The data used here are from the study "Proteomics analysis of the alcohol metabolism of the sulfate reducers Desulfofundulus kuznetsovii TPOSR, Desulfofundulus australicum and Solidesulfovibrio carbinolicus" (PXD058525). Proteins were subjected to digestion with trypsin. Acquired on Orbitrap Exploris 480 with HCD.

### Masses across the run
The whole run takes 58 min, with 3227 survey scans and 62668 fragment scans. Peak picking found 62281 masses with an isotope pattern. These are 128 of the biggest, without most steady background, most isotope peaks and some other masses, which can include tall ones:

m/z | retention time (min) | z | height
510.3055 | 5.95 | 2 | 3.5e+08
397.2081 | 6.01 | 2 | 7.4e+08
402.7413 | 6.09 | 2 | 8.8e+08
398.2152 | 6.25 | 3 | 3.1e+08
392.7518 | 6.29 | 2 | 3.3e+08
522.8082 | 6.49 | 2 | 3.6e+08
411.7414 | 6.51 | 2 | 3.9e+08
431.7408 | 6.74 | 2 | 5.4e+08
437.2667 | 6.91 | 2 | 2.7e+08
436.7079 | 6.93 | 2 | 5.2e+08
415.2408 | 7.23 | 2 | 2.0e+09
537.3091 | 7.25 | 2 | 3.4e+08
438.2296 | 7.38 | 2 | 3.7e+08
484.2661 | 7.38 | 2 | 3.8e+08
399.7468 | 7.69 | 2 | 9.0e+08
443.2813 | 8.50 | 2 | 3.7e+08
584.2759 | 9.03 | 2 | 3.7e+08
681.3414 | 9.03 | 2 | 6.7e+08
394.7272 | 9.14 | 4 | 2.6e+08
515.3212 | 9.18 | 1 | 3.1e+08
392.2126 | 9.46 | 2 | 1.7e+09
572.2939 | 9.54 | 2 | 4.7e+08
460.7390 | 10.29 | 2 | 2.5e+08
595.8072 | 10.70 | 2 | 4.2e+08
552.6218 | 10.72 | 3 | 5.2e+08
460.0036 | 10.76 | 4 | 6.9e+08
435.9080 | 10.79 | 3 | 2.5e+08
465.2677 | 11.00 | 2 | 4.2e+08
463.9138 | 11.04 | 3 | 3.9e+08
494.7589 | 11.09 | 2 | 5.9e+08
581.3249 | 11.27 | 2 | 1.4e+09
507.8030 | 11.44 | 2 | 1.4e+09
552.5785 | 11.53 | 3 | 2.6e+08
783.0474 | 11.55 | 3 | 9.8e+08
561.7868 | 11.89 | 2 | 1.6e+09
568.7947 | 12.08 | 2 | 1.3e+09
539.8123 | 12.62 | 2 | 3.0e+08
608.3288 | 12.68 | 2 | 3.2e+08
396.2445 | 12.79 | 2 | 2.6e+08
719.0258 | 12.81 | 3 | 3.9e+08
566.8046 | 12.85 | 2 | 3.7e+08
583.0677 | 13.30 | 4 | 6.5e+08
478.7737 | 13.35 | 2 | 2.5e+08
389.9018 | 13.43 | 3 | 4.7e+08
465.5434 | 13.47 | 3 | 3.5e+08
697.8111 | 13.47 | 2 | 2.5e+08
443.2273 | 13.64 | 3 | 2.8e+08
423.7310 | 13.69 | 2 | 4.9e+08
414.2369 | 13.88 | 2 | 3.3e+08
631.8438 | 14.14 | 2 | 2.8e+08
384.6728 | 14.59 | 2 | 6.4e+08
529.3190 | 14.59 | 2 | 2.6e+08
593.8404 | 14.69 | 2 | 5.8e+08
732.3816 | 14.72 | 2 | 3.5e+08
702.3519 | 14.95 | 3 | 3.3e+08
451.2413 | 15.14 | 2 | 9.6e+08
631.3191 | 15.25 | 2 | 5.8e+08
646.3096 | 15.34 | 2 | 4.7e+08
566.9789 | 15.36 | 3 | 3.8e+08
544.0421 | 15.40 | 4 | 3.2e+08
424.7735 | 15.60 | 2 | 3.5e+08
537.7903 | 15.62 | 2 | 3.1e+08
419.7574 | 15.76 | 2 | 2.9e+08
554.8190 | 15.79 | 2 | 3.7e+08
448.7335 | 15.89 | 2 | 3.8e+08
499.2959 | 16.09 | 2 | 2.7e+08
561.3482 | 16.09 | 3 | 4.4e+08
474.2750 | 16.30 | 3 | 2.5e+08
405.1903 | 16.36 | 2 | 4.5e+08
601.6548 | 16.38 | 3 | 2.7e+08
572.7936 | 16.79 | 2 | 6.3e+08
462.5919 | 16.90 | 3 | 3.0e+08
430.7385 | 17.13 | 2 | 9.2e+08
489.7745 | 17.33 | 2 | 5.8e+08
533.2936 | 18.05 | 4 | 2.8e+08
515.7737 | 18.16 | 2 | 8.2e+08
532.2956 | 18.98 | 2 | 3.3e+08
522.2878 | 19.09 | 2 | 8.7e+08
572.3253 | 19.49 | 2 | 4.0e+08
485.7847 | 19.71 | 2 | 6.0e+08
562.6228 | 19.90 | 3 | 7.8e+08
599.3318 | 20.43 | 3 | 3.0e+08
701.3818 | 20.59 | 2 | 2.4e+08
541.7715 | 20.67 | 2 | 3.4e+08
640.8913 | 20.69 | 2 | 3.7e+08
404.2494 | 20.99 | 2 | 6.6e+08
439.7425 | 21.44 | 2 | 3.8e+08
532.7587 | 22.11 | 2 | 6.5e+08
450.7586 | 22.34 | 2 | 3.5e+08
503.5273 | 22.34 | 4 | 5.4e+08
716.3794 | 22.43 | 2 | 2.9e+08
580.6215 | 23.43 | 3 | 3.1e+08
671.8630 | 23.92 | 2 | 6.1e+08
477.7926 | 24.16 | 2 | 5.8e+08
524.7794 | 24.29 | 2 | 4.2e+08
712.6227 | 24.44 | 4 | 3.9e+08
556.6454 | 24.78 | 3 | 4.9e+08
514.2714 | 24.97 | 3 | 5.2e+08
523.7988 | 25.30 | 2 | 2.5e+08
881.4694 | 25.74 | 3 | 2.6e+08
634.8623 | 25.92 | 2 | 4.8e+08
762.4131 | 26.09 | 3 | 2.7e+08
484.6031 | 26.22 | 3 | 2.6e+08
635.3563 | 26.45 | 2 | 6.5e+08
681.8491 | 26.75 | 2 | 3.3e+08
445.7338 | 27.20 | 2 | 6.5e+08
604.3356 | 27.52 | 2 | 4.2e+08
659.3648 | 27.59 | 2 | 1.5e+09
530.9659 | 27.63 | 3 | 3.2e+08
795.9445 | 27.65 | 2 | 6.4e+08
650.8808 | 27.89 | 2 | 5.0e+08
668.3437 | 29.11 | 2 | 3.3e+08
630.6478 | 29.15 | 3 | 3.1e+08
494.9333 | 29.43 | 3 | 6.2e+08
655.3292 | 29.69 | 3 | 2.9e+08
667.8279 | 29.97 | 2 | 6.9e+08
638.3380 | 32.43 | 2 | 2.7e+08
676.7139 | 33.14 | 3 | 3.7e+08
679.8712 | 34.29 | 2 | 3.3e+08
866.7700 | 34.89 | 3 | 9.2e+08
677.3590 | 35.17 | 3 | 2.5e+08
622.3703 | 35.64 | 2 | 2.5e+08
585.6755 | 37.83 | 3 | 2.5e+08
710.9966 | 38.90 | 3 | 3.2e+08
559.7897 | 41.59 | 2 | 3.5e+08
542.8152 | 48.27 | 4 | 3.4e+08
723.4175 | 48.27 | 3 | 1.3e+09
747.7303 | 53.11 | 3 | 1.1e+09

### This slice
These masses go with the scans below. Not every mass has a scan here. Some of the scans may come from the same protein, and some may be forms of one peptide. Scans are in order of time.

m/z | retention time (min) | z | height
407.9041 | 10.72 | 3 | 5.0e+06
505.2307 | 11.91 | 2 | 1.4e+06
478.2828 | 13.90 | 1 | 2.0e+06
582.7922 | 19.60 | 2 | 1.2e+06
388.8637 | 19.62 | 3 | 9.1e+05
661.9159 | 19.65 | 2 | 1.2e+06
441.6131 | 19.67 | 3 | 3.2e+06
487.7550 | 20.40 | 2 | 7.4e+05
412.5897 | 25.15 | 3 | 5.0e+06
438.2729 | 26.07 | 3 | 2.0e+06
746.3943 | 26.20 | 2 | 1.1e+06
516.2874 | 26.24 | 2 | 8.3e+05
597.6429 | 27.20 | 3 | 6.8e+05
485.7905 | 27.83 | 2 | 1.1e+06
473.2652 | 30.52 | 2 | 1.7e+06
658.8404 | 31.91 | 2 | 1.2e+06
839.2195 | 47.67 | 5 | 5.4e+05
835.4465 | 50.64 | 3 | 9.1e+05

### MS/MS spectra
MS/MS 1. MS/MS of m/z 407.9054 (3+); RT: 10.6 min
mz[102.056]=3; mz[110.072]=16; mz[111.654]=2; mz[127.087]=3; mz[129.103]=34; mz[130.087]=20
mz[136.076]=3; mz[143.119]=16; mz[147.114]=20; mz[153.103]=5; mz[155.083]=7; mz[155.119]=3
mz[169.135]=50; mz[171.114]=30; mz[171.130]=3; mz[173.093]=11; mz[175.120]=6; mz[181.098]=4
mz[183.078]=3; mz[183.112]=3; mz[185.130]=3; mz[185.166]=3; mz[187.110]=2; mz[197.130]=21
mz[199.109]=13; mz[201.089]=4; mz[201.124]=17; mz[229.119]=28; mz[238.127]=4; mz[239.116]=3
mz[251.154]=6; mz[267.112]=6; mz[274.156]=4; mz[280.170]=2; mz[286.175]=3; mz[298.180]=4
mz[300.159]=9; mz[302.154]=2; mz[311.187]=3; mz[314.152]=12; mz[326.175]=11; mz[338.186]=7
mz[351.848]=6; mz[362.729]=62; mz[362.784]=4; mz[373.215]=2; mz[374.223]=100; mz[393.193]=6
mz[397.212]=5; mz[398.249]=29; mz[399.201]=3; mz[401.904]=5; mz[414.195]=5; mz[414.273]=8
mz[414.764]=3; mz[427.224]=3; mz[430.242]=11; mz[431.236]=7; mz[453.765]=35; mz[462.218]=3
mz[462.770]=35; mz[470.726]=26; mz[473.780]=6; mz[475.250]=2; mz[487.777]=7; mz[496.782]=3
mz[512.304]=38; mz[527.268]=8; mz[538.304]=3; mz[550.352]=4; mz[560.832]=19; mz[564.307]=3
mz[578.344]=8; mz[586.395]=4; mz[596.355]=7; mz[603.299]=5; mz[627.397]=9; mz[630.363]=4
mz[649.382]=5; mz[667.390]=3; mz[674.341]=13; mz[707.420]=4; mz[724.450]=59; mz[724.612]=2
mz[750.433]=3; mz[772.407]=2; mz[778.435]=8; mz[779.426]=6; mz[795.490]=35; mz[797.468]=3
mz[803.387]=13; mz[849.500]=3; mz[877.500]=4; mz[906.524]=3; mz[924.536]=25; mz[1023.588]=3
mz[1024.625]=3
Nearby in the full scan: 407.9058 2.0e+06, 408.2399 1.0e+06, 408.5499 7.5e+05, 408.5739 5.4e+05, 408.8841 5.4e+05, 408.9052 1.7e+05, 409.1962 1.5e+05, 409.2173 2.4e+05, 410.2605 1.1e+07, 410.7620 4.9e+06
Explained peaks:
147.114 y1
414.273 y4
627.397 y6
724.450 y7
362.729 y7++
795.490 y8
398.249 y8++
924.536 y9
462.770 y9++
1023.588 y10
512.304 y10++
560.832 y11++
374.223 y11+++
199.109 b2
298.180 b3
427.224 b4
538.304 b11++
129.103 y1-H2O
130.087 y1-NH3
707.420 y7-NH3
906.524 y9-H2O
453.765 y9-H2O++
181.098 b2-H2O
280.170 b3-H2O
171.114 a2
401.904 p-H2O+++
127.087 internal PG-CO
155.083 internal PG
169.135 internal PV-CO
173.093 internal EA-CO
183.078 internal EA-H2O
197.130 internal PV
201.089 internal EA
201.124 internal VE-CO
229.119 internal VE
300.159 internal VEA
311.187 internal PGR
326.175 internal PVE
397.212 internal PVEA
578.344 internal PGRPGL
102.056 E immonium
What it could be:
* TPVEAPGRPGLK: 0.99
Protein: Adenylate cyclase (C3Y92_11435, A0A4P6HRA0, Solidesulfovibrio carbinolicus)

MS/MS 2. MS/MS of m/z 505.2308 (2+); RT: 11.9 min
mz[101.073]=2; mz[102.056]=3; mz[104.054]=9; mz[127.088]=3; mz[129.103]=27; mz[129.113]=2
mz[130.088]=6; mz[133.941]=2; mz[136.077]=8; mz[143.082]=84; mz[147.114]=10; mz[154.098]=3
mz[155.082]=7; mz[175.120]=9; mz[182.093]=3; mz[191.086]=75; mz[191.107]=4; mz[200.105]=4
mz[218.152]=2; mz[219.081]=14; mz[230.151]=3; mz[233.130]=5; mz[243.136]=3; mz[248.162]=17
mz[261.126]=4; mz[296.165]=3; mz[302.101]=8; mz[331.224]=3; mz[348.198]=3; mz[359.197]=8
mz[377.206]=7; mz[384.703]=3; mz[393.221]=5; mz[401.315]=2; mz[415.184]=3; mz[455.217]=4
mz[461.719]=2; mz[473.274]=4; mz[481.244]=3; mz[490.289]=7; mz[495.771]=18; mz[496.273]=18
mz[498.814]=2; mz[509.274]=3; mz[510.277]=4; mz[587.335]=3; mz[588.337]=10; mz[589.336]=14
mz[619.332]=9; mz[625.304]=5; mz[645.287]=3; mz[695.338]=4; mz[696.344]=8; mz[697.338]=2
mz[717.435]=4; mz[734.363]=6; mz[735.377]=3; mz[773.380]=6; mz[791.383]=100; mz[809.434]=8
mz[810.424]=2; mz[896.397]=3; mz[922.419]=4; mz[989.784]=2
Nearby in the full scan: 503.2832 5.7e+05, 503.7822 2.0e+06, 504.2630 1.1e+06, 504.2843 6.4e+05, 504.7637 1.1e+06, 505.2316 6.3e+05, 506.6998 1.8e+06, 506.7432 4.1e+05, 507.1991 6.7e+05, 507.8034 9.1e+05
Explained peaks:
147.114 y1
248.162 y2
377.206 y3
490.289 y4
619.332 y5
734.363 y6
791.383 y7
922.419 y8
461.719 y8++
219.081 b2
129.103 y1-H2O
130.088 y1-NH3
230.151 y2-H2O
359.197 y3-H2O
191.086 a2
243.136 internal EI
302.101 internal GDE
415.184 internal GDEI
102.056 E immonium
104.054 M immonium
What it could be:
* SMGDEIETK: 0.99
Protein: Adenylate cyclase (C3Y92_11435, A0A4P6HRA0, Solidesulfovibrio carbinolicus)

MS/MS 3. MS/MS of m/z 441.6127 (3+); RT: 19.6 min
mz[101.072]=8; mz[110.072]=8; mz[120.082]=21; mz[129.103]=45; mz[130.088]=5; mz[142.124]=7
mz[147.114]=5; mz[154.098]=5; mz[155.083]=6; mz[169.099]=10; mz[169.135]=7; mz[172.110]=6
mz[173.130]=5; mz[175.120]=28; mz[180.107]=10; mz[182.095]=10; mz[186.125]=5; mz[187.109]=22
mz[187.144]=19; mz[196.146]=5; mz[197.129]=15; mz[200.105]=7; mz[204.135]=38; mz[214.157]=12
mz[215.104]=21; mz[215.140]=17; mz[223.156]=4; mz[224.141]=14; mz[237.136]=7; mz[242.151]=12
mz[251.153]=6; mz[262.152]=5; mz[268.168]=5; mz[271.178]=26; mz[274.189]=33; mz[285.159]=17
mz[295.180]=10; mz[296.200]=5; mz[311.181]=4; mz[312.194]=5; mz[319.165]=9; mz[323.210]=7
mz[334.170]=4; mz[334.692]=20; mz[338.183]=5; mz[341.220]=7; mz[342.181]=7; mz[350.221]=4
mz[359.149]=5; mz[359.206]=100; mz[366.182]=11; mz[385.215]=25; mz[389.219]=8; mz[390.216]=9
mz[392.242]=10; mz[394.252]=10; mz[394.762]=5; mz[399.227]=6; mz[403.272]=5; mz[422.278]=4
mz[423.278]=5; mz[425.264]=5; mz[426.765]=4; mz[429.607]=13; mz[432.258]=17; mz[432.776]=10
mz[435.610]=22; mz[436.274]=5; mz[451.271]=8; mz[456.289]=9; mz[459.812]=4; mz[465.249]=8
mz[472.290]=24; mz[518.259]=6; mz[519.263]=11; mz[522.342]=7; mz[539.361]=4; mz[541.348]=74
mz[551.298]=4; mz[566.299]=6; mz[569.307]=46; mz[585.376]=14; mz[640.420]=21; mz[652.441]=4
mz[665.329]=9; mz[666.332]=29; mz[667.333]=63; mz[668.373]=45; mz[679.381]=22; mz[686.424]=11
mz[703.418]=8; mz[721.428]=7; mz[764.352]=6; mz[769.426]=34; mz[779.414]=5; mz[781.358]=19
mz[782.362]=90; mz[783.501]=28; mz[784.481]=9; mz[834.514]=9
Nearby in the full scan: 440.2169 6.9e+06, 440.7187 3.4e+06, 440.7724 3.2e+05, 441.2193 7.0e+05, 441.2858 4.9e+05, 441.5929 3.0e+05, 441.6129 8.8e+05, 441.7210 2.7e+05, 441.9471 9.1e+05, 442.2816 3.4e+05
Explained peaks:
175.120 y1
262.152 y2
359.206 y3
180.107 y3++
472.290 y4
585.376 y5
686.424 y6
392.242 y7++
456.289 y8++
200.105 b2
342.181 y3-NH3
182.095 b2-H2O
295.180 b3-H2O
522.342 b5-H2O
721.428 b7-NH3
834.514 b8-NH3
101.072 a1
172.110 a2
435.610 p-H2O+++
312.194 internal PTL
What it could be:
* QALVKPTLIPSR: 0.99
Protein: Damage-control phosphatase ARMT1-like metal-binding domain-containing protein (C3Y92_06435, A0A4P6HJ70, Solidesulfovibrio carbinolicus)

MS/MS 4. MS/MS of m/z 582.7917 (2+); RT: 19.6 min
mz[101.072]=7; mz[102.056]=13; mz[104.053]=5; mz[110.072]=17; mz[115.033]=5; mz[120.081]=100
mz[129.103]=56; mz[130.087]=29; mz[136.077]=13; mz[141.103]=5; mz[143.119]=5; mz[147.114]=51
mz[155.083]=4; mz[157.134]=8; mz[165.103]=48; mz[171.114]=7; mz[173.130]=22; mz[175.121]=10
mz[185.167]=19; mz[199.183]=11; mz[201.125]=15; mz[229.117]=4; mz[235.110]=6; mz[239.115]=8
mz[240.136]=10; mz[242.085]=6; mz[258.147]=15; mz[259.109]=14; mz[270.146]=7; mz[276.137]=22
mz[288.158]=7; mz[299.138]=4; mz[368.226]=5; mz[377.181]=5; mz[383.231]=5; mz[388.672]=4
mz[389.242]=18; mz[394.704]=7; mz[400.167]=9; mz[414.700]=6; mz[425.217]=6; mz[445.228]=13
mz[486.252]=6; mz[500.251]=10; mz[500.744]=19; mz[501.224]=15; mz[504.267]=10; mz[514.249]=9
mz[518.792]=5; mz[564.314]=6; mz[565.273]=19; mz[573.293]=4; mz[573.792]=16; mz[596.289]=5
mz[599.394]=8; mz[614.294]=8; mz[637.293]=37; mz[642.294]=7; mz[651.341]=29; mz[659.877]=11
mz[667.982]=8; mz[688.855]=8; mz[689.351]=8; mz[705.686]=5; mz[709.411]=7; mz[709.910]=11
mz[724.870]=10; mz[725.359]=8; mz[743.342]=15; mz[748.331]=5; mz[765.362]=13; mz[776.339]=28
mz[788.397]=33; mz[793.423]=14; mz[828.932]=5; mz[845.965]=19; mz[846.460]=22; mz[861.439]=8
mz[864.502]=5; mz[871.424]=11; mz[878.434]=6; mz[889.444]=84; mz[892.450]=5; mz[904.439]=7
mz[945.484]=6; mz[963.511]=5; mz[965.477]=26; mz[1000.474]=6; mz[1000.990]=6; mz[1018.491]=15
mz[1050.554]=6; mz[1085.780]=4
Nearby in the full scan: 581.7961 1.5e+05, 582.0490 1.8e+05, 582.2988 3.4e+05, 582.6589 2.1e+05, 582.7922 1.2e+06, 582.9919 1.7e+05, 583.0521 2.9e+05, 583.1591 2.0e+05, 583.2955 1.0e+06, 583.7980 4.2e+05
Explained peaks:
147.114 y1
389.242 y3
504.267 y4
651.341 y5
788.397 y6
394.704 y6++
889.444 y7
445.228 y7++
276.137 b2
377.181 b3
514.249 b4
776.339 b6
388.672 b6++
129.103 y1-H2O
130.087 y1-NH3
258.147 y2-H2O
486.252 y4-H2O
1000.474 y8-NH3
500.251 y8-H2O++
500.744 y8-NH3++
259.109 b2-NH3
871.424 b7-H2O
501.224 b8-NH3++
573.792 p-H2O++
239.115 internal TH
400.167 internal HFD
101.072 Q immonium
102.056 E immonium
110.072 H immonium
120.081 F immonium
What it could be:
* FQTHFDIEK: 0.99
Protein: Damage-control phosphatase ARMT1-like metal-binding domain-containing protein (C3Y92_06435, A0A4P6HJ70, Solidesulfovibrio carbinolicus)

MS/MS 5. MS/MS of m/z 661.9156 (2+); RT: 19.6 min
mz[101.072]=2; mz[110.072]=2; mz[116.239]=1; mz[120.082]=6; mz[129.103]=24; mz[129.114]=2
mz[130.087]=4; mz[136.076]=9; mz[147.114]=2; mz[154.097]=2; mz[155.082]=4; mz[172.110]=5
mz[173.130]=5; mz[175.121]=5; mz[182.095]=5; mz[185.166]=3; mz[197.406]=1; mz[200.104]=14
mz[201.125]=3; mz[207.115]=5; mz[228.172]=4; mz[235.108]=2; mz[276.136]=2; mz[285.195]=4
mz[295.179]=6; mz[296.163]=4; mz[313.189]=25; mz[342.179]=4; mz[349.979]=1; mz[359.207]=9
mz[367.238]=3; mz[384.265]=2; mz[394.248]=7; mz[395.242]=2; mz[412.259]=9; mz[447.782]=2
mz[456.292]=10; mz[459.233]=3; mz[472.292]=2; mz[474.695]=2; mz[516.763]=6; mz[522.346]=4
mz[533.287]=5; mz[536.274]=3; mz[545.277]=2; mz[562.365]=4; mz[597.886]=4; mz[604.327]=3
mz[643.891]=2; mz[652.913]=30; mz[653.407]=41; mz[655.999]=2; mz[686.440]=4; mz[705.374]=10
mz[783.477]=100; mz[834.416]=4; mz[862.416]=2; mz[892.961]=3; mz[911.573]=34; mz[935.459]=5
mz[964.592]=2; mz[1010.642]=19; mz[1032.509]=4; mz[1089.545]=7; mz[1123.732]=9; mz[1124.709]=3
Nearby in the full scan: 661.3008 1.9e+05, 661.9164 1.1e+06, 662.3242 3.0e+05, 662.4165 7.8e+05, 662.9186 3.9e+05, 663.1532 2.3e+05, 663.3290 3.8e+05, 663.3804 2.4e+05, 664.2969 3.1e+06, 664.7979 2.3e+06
Same neutral mass as scan 3, in a different charge state and at about the same time. Shared peaks include scan 3's b2, y1, y3, y4 and y8++.
Explained peaks:
175.121 y1
359.207 y3
472.292 y4
783.477 y7
911.573 y8
456.292 y8++
1010.642 y9
1123.732 y10
562.365 y10++
597.886 y11++
200.104 b2
313.189 b3
412.259 b4
342.179 y3-NH3
447.782 y8-NH3++
182.095 b2-H2O
295.179 b3-H2O
296.163 b3-NH3
394.248 b4-H2O
522.346 b5-H2O
101.072 a1
172.110 a2
285.195 a3
384.265 a4
652.913 p-H2O++
653.407 p-NH3++
228.172 internal VK
129.114 R immonium
What it could be:
* QALVKPTLIPSR: 0.99
Protein: Damage-control phosphatase ARMT1-like metal-binding domain-containing protein (C3Y92_06435, A0A4P6HJ70, Solidesulfovibrio carbinolicus)

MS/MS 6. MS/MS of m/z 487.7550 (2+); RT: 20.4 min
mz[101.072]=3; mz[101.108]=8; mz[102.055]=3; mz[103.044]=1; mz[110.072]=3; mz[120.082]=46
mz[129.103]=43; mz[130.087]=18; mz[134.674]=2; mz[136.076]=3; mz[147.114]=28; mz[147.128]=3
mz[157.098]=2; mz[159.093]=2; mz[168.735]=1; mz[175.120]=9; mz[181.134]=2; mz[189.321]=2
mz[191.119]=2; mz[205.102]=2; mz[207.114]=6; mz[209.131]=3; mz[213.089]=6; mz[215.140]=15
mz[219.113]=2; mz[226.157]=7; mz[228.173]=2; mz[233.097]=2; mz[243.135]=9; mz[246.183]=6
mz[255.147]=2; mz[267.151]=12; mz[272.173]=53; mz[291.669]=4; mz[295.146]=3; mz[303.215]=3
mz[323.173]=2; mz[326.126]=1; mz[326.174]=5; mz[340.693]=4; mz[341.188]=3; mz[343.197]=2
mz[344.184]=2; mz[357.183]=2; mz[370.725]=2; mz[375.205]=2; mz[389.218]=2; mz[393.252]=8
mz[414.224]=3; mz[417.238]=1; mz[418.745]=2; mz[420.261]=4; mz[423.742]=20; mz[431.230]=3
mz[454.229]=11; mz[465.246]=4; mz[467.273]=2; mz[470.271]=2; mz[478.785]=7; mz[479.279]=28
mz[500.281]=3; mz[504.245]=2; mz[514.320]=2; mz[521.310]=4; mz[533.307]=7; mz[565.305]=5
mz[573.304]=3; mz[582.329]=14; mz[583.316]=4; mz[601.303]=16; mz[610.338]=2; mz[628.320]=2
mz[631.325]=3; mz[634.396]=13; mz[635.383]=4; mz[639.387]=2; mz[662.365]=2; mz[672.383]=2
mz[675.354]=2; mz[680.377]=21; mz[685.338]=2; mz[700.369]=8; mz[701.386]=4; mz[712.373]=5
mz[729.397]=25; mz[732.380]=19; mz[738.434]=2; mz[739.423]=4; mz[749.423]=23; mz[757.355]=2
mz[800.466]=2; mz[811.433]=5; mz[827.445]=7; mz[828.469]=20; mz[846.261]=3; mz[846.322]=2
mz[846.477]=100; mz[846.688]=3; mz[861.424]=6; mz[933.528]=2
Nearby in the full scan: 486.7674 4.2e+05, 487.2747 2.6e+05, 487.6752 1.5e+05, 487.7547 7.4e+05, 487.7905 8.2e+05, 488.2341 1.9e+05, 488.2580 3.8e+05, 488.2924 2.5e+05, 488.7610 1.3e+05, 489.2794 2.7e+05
Explained peaks:
175.120 y1
272.173 y2
500.281 y4
631.325 y5
732.380 y6
861.424 y7
243.135 b2
344.184 b3
255.147 y2-NH3
326.174 b3-H2O
685.338 b6-H2O
215.140 a2
102.055 E immonium
What it could be:
* LETMLDPR: 0.90
Protein: Damage-control phosphatase ARMT1-like metal-binding domain-containing protein (C3Y92_06435, A0A4P6HJ70, Solidesulfovibrio carbinolicus)

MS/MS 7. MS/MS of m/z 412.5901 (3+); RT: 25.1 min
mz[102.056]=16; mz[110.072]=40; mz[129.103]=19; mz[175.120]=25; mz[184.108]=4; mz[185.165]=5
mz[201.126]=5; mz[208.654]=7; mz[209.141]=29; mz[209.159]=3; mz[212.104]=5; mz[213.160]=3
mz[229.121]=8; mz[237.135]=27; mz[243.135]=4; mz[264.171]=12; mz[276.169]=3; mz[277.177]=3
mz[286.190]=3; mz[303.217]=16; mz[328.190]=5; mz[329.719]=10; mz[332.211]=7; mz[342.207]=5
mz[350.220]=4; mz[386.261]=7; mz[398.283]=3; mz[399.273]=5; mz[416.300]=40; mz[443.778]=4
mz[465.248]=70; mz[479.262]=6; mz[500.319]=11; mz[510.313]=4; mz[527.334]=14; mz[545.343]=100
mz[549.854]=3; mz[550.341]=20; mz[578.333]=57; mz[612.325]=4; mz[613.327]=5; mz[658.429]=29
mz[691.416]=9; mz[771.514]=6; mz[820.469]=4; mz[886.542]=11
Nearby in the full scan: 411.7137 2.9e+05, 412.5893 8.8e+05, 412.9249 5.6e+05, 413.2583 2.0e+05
Explained peaks:
175.120 y1
303.217 y2
416.300 y3
208.654 y3++
545.343 y4
658.429 y5
329.719 y5++
771.514 y6
386.261 y6++
886.542 y7
443.778 y7++
500.319 y8++
549.854 y9++
237.135 b2
350.220 b3
465.248 b4
578.333 b5
691.416 b6
820.469 b7
286.190 y2-NH3
399.273 y3-NH3
527.334 y4-H2O
264.171 y4-H2O++
332.211 b3-H2O
209.141 a2
550.341 a5
185.165 internal VL-CO
201.126 internal LD-CO
213.160 internal VL
229.121 internal LD
243.135 internal LE
328.190 internal VLD
342.207 internal LDL
102.056 E immonium
110.072 H immonium
What it could be:
* HVLDLLELKR: 0.99
Protein: Damage-control phosphatase ARMT1-like metal-binding domain-containing protein (C3Y92_06435, A0A4P6HJ70, Solidesulfovibrio carbinolicus)

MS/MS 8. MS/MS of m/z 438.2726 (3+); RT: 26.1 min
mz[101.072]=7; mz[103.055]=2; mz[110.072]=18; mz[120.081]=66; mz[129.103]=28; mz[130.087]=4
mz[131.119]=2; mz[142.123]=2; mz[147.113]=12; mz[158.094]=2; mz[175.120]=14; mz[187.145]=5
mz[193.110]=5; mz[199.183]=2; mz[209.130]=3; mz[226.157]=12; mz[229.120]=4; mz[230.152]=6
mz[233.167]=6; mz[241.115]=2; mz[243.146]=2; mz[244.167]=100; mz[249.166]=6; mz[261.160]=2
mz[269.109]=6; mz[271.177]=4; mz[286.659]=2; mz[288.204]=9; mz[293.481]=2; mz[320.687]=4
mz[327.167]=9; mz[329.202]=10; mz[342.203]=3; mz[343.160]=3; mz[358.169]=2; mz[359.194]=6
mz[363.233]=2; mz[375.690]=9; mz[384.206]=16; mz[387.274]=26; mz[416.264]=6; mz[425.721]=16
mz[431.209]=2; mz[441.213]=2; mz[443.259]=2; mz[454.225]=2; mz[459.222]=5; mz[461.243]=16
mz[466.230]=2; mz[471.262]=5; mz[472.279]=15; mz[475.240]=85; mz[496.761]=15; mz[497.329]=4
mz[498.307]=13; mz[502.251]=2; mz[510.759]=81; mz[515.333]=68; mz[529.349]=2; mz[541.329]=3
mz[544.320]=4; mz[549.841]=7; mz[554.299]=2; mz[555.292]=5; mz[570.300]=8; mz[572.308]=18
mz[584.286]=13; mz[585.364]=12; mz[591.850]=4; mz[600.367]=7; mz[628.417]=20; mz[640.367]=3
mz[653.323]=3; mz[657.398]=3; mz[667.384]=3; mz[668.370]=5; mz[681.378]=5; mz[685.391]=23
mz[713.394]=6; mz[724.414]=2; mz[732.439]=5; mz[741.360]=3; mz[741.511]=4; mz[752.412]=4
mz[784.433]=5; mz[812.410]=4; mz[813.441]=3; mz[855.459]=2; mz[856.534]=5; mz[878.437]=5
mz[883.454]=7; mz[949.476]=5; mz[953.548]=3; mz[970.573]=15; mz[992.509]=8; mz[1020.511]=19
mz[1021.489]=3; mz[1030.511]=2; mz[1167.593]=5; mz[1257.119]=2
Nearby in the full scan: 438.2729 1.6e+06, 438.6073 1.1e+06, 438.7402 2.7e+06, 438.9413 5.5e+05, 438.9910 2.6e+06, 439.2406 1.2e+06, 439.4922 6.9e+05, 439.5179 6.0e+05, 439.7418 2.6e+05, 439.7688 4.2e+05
Explained peaks:
175.120 y1
288.204 y2
387.274 y3
515.333 y4
628.417 y5
741.511 y6
856.534 y7
970.573 y8
549.841 y9++
600.367 y10++
572.308 b5
286.659 b5++
685.391 b6
158.094 y1-NH3
271.177 y2-NH3
498.307 y4-NH3
953.548 y8-NH3
541.329 y9-NH3++
591.850 y10-NH3++
554.299 b5-H2O
667.384 b6-H2O
668.370 b6-NH3
187.145 a2
657.398 a6
342.203 internal DLL
459.222 internal TKND
471.262 internal KNDL
101.072 Q immonium
What it could be:
* ITKNDLLQVIR: 0.99
Protein: Damage-control phosphatase ARMT1-like metal-binding domain-containing protein (C3Y92_06435, A0A4P6HJ70, Solidesulfovibrio carbinolicus)
Probably co-isolated: HMDRLPQAAFIIDPK, charge 4, m/z 438.74; its peaks: y1 147.113, y2 244.167, b2 269.109, y3 359.194, y4 472.279, y5 585.364, b5 653.323, y6 732.439, b7 878.437, b8 949.476, b9 1020.511

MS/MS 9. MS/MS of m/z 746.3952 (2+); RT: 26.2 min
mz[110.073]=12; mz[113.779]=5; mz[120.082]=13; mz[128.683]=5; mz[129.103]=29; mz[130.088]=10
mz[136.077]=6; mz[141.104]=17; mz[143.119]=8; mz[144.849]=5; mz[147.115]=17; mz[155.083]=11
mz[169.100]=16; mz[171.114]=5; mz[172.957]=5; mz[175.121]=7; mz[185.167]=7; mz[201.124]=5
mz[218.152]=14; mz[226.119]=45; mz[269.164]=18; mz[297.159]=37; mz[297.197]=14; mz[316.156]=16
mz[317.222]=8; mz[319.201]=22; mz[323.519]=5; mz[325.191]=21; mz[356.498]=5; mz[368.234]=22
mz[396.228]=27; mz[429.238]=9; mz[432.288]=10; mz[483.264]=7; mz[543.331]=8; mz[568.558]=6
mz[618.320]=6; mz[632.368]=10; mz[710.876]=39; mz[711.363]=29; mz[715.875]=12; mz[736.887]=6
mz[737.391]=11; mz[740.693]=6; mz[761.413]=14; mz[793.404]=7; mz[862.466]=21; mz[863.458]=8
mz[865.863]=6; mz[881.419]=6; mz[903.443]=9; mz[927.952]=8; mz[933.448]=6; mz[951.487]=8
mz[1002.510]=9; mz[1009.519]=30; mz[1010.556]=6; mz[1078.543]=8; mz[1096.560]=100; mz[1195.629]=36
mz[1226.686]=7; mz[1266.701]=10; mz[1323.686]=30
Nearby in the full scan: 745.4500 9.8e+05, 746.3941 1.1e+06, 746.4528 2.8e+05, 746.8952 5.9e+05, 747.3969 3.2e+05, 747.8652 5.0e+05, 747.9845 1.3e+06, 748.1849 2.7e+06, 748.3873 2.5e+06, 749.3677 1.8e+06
Explained peaks:
147.115 y1
218.152 y2
319.201 y3
432.288 y4
632.368 y6
761.413 y7
862.466 y8
1009.519 y9
1096.560 y10
1195.629 y11
1323.686 y13
710.876 y14++
169.100 b2
226.119 b3
297.159 b4
396.228 b5
483.264 b6
129.103 y1-H2O
130.088 y1-NH3
201.124 y2-NH3
1078.543 y10-H2O
141.104 a2
269.164 a4
368.234 a5
737.391 p-H2O++
143.119 internal AV-CO
155.083 internal PG
171.114 internal AV
325.191 internal PGAV
120.082 F immonium
What it could be:
* APGAVSFTEAEITAK: 0.99
Protein: Damage-control phosphatase ARMT1-like metal-binding domain-containing protein (C3Y92_06435, A0A4P6HJ70, Solidesulfovibrio carbinolicus)

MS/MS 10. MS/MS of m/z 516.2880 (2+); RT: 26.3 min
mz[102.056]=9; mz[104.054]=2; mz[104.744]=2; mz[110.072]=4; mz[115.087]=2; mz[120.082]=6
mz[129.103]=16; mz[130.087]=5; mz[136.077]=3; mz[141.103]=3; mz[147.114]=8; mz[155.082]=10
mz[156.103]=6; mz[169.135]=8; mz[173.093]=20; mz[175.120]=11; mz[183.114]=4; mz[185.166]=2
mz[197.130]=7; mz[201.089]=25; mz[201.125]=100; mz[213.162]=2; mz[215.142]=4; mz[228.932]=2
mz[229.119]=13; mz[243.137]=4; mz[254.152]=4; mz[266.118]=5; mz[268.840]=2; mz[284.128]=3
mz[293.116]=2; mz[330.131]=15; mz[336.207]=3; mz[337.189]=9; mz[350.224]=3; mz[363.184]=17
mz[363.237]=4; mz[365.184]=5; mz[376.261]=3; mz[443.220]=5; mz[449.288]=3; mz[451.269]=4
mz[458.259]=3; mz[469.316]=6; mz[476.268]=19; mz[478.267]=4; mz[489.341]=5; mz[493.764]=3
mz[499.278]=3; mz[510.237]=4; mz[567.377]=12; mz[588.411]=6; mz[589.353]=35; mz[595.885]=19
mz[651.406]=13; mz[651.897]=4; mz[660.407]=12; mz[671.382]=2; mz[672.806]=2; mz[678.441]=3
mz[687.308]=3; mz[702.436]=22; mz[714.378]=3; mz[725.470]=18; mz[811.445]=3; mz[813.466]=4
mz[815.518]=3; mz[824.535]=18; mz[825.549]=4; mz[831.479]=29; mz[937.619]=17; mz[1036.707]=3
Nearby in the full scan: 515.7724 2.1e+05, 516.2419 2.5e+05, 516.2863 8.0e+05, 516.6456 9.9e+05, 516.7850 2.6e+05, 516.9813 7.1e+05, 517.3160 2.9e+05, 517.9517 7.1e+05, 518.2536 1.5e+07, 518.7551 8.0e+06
Explained peaks:
175.120 y1
363.184 y3
476.268 y4
589.353 y5
702.436 y6
831.479 y7
201.089 b2
330.131 b3
443.220 b4
458.259 y4-H2O
813.466 y7-H2O
173.093 a2
102.056 E immonium
104.054 M immonium
What it could be:
* AEEIILGMR: 0.90
Protein: Damage-control phosphatase ARMT1-like metal-binding domain-containing protein (C3Y92_06435, A0A4P6HJ70, Solidesulfovibrio carbinolicus)
Probably co-isolated: DIEGPVLVHVLTKK, charge 3, m/z 516.65; its peaks: y1 147.114, b2 229.119, y3 376.261, y4 489.341, y5 588.411, y6 725.470, y7 824.535, y8 937.619

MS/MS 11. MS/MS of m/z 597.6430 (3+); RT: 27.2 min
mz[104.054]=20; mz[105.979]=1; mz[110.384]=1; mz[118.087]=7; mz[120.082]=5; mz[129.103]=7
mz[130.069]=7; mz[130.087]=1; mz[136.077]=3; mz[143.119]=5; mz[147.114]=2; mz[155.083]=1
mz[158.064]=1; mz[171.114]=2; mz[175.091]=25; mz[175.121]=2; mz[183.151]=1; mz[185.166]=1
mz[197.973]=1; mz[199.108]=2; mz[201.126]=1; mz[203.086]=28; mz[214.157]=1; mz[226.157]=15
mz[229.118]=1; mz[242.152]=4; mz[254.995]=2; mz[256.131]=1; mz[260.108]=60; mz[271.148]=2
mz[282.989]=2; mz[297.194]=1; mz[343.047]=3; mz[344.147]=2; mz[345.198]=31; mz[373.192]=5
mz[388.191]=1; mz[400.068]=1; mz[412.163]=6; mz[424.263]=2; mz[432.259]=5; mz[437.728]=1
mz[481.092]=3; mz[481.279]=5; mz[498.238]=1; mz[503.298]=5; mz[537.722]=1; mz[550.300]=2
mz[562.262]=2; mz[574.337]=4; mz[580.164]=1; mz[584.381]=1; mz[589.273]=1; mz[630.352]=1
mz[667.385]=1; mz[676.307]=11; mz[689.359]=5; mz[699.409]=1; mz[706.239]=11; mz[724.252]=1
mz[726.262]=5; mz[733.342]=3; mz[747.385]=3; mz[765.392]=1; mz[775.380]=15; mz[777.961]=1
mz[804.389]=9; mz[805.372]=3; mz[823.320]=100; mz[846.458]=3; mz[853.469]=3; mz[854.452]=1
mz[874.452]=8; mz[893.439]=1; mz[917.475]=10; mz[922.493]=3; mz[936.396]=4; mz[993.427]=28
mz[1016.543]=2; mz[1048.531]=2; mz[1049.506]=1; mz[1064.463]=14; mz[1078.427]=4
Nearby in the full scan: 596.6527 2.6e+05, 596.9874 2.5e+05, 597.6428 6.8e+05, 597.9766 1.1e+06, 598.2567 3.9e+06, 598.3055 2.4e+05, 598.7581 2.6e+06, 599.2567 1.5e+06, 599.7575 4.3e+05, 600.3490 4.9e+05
Explained peaks:
175.121 y1
432.259 y4
503.298 y5
574.337 y6
689.359 y7
804.389 y8
917.475 y9
1016.543 y10
562.262 b4
676.307 b5
775.380 b6
388.191 b6++
874.452 b7
437.728 b7++
747.385 a6
120.082 F immonium
What it could be:
* RFEENVVLDDAAGSLR: 0.99
Protein: Adenylate cyclase (C3Y92_11435, A0A4P6HRA0, Solidesulfovibrio carbinolicus)

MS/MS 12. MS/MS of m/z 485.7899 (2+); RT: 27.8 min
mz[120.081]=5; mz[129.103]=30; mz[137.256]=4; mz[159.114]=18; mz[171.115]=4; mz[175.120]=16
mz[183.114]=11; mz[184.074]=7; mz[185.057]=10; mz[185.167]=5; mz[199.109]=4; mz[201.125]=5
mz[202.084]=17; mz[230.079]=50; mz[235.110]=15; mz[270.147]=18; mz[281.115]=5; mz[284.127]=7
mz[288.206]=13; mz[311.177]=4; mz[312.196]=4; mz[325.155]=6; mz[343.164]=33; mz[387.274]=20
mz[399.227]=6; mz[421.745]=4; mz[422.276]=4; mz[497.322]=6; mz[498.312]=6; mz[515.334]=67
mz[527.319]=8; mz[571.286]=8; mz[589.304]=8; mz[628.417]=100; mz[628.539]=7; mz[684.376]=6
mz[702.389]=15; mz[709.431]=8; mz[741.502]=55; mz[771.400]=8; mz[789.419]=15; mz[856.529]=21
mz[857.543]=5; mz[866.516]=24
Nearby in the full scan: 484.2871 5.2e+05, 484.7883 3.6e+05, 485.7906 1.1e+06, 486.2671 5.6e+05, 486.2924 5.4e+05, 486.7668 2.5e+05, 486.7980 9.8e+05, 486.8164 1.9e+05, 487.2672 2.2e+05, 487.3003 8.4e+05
Compared with scan 8, this peptide measures about 342.23 Da lighter. Recurring here: scan 8's y1, y2, y3, y4, y5, y6 and y7. Moved by the same mass: scan 8's b5 to 230.079 (b2 here), b6 to 343.164 (b3 here).
Explained peaks:
175.120 y1
288.206 y2
387.274 y3
515.334 y4
628.417 y5
741.502 y6
856.529 y7
230.079 b2
343.164 b3
497.322 y4-H2O
498.312 y4-NH3
325.155 b3-H2O
202.084 a2
What it could be:
* NDLLQVIR: 0.99
Protein: Damage-control phosphatase ARMT1-like metal-binding domain-containing protein (C3Y92_06435, A0A4P6HJ70, Solidesulfovibrio carbinolicus)

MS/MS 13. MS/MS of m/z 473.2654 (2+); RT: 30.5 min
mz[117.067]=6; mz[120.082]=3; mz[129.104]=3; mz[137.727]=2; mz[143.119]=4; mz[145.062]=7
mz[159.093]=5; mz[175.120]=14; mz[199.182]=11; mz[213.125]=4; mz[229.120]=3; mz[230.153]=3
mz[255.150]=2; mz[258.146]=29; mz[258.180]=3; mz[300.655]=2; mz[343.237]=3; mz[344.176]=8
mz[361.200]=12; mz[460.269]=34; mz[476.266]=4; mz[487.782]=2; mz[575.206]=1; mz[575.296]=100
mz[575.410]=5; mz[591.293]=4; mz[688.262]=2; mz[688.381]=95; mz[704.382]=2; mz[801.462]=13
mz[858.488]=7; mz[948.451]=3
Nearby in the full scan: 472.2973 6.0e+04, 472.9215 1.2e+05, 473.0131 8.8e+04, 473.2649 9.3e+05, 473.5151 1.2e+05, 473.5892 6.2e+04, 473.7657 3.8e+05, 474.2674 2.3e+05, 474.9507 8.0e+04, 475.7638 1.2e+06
Explained peaks:
175.120 y1
361.200 y2
460.269 y3
575.296 y4
688.381 y5
801.462 y6
858.488 y7
145.062 b2
258.146 b3
344.176 y2-NH3
117.067 a2
230.153 a3
229.120 internal ID
159.093 W immonium
What it could be:
* SGLIDVWR: 0.99
Protein: Damage-control phosphatase ARMT1-like metal-binding domain-containing protein (C3Y92_06435, A0A4P6HJ70, Solidesulfovibrio carbinolicus)

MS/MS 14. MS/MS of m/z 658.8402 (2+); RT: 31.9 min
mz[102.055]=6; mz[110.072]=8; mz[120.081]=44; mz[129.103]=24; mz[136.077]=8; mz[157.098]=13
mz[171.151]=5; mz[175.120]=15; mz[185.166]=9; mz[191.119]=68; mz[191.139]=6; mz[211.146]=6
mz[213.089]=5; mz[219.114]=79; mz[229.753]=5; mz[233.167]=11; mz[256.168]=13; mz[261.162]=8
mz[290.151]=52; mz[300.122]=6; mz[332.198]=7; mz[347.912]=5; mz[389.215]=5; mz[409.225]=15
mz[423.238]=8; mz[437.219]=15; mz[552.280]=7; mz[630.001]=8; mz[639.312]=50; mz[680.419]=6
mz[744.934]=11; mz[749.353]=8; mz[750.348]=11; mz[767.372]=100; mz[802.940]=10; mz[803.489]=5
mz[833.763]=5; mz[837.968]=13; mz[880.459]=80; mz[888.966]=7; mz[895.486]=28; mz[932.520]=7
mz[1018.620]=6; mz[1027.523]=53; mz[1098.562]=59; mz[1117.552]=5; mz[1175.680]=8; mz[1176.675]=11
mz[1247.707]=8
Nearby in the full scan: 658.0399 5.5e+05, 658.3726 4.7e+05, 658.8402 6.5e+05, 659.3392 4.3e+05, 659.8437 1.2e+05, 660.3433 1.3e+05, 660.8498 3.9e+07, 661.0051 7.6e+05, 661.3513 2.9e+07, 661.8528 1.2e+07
Explained peaks:
175.120 y1
423.238 y3
552.280 y4
639.312 y5
767.372 y6
880.459 y7
1027.523 y8
1098.562 y9
219.114 b2
290.151 b3
437.219 b4
749.353 y6-H2O
750.348 y6-NH3
191.119 a2
409.225 a4
233.167 internal FI-CO
261.162 internal FI
332.198 internal AFI
102.055 E immonium
120.081 F immonium
What it could be:
* AFAFIQSETFR: 0.99
Protein: Damage-control phosphatase ARMT1-like metal-binding domain-containing protein (C3Y92_06435, A0A4P6HJ70, Solidesulfovibrio carbinolicus)

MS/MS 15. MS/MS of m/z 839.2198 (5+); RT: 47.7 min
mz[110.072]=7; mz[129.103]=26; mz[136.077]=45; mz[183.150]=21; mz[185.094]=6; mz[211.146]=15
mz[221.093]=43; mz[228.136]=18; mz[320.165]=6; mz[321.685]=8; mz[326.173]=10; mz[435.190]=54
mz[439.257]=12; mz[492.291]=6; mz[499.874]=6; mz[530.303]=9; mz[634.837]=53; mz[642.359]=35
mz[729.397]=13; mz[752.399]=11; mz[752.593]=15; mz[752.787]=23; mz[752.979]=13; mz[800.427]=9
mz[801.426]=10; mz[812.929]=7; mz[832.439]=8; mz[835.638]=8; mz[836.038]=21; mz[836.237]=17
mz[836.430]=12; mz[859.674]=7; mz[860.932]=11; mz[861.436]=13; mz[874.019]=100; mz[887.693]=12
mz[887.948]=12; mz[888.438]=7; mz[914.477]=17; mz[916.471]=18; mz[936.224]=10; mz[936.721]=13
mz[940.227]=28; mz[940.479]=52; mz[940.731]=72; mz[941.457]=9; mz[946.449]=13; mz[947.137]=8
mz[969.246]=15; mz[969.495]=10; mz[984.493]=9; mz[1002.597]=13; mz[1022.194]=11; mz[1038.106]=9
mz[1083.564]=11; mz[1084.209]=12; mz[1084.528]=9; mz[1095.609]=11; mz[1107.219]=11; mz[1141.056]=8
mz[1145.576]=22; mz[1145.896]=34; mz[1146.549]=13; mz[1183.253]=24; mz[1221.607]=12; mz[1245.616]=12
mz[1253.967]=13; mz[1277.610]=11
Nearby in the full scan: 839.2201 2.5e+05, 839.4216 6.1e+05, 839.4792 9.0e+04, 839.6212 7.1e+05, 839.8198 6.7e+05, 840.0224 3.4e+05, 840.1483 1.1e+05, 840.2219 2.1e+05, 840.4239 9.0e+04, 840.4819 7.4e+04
Explained peaks:
642.359 y5
321.685 y5++
729.397 y6
800.427 y7
914.477 y8
634.837 y11++
860.932 y15++
1107.219 y28+++
1145.576 y29+++
1183.253 y30+++
221.093 b2
320.165 b3
435.190 b4
916.471 y16-H2O++
326.173 internal DPI
439.257 internal DPIL
110.072 H immonium
136.077 Y immonium
861.436 y15++ M+1
What it could be:
* YGVDPILDAWLLHFMTENNLEHSIDPEKNASPEQLR: 0.90
Protein: Damage-control phosphatase ARMT1-like metal-binding domain-containing protein (C3Y92_06435, A0A4P6HJ70, Solidesulfovibrio carbinolicus)

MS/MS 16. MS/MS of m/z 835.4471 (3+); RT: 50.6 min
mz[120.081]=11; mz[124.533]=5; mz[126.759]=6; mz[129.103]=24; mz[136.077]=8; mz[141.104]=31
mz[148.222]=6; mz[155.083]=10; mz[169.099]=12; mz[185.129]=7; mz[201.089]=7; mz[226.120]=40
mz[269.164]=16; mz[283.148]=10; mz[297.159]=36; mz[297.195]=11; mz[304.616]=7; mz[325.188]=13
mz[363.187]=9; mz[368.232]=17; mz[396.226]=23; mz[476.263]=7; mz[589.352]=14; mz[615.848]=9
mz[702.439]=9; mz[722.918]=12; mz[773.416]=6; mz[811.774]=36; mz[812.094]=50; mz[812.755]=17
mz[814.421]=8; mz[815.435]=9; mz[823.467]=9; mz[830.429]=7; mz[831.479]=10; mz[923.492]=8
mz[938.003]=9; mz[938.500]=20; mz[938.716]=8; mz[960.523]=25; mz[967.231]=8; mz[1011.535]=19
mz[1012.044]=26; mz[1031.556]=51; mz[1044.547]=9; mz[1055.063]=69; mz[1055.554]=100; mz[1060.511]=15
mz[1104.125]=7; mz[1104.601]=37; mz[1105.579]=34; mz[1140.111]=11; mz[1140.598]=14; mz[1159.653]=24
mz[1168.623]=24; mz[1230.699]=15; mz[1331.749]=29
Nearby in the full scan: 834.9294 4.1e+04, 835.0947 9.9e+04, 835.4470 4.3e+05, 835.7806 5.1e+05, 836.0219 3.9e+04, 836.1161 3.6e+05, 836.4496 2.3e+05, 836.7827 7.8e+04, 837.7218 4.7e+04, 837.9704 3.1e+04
Against scan 9, this peptide measures about 1012.54 Da heavier. Shared peaks include scan 9's b2, b3, b4 and b5. Shifted by that mass: that scan's y1 to 1159.653 (y10 here), y2 to 1230.699 (y11 here), y3 to 1331.749 (y12 here).
Explained peaks:
363.187 y3
476.263 y4
589.352 y5
702.439 y6
831.479 y7
960.523 y8
1031.556 y9
1159.653 y10
1230.699 y11
615.848 y11++
1331.749 y12
722.918 y13++
938.003 y17++
1011.535 y18++
1055.063 y19++
1104.601 y20++
1140.111 y21++
1168.623 y22++
169.099 b2
226.120 b3
297.159 b4
396.226 b5
1060.511 b11
141.104 a2
269.164 a4
368.232 a5
155.083 internal PG
201.089 internal EA
325.188 internal PGAV
120.081 F immonium
938.500 y17++ M+1
1012.044 y18++ M+1
What it could be:
* APGAVSFTEAEITAKAEEIILGMR: 0.99
Protein: Damage-control phosphatase ARMT1-like metal-binding domain-containing protein (C3Y92_06435, A0A4P6HJ70, Solidesulfovibrio carbinolicus)

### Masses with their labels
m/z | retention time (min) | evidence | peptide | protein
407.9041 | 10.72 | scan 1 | TPVEAPGRPGLK | Adenylate cyclase (A0A4P6HRA0)
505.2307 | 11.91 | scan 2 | SMGDEIETK | Adenylate cyclase (A0A4P6HRA0)
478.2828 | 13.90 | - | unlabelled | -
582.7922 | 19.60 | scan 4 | FQTHFDIEK | Damage-control phosphatase ARMT1-like metal-binding domain-containing protein (A0A4P6HJ70)
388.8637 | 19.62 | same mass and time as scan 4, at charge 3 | FQTHFDIEK | Damage-control phosphatase ARMT1-like metal-binding domain-containing protein (A0A4P6HJ70)
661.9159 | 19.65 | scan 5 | QALVKPTLIPSR | Damage-control phosphatase ARMT1-like metal-binding domain-containing protein (A0A4P6HJ70)
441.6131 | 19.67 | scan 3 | QALVKPTLIPSR | Damage-control phosphatase ARMT1-like metal-binding domain-containing protein (A0A4P6HJ70)
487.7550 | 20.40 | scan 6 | LETMLDPR | Damage-control phosphatase ARMT1-like metal-binding domain-containing protein (A0A4P6HJ70)
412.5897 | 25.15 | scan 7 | HVLDLLELKR | Damage-control phosphatase ARMT1-like metal-binding domain-containing protein (A0A4P6HJ70)
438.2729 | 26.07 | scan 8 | ITKNDLLQVIR | Damage-control phosphatase ARMT1-like metal-binding domain-containing protein (A0A4P6HJ70)
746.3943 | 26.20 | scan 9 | APGAVSFTEAEITAK | Damage-control phosphatase ARMT1-like metal-binding domain-containing protein (A0A4P6HJ70)
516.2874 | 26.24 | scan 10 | AEEIILGMR | Damage-control phosphatase ARMT1-like metal-binding domain-containing protein (A0A4P6HJ70)
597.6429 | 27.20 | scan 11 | RFEENVVLDDAAGSLR | Adenylate cyclase (A0A4P6HRA0)
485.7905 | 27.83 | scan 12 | NDLLQVIR | Damage-control phosphatase ARMT1-like metal-binding domain-containing protein (A0A4P6HJ70)
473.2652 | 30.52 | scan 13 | SGLIDVWR | Damage-control phosphatase ARMT1-like metal-binding domain-containing protein (A0A4P6HJ70)
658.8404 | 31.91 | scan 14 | AFAFIQSETFR | Damage-control phosphatase ARMT1-like metal-binding domain-containing protein (A0A4P6HJ70)
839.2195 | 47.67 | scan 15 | YGVDPILDAWLLHFMTENNLEHSIDPEKNASPEQLR | Damage-control phosphatase ARMT1-like metal-binding domain-containing protein (A0A4P6HJ70)
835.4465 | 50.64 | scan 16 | APGAVSFTEAEITAKAEEIILGMR | Damage-control phosphatase ARMT1-like metal-binding domain-containing protein (A0A4P6HJ70)

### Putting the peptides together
- Scans 1, 2 and 11: 3 peptides of Adenylate cyclase (C3Y92_11435, A0A4P6HRA0, Solidesulfovibrio carbinolicus). These scans cover residues 2-10, 34-49 and 69-80 of its 200 residues.
- Scans 3, 4, 5, 6, 7, 8, 9, 10, 12, 13, 14, 15 and 16: 12 peptides of Damage-control phosphatase ARMT1-like metal-binding domain-containing protein (C3Y92_06435, A0A4P6HJ70, Solidesulfovibrio carbinolicus). These scans cover residues 18-53, 122-133, 163-173, 194-203, 240-247, 320-330, 405-428 and 500-516 of its 586 residues.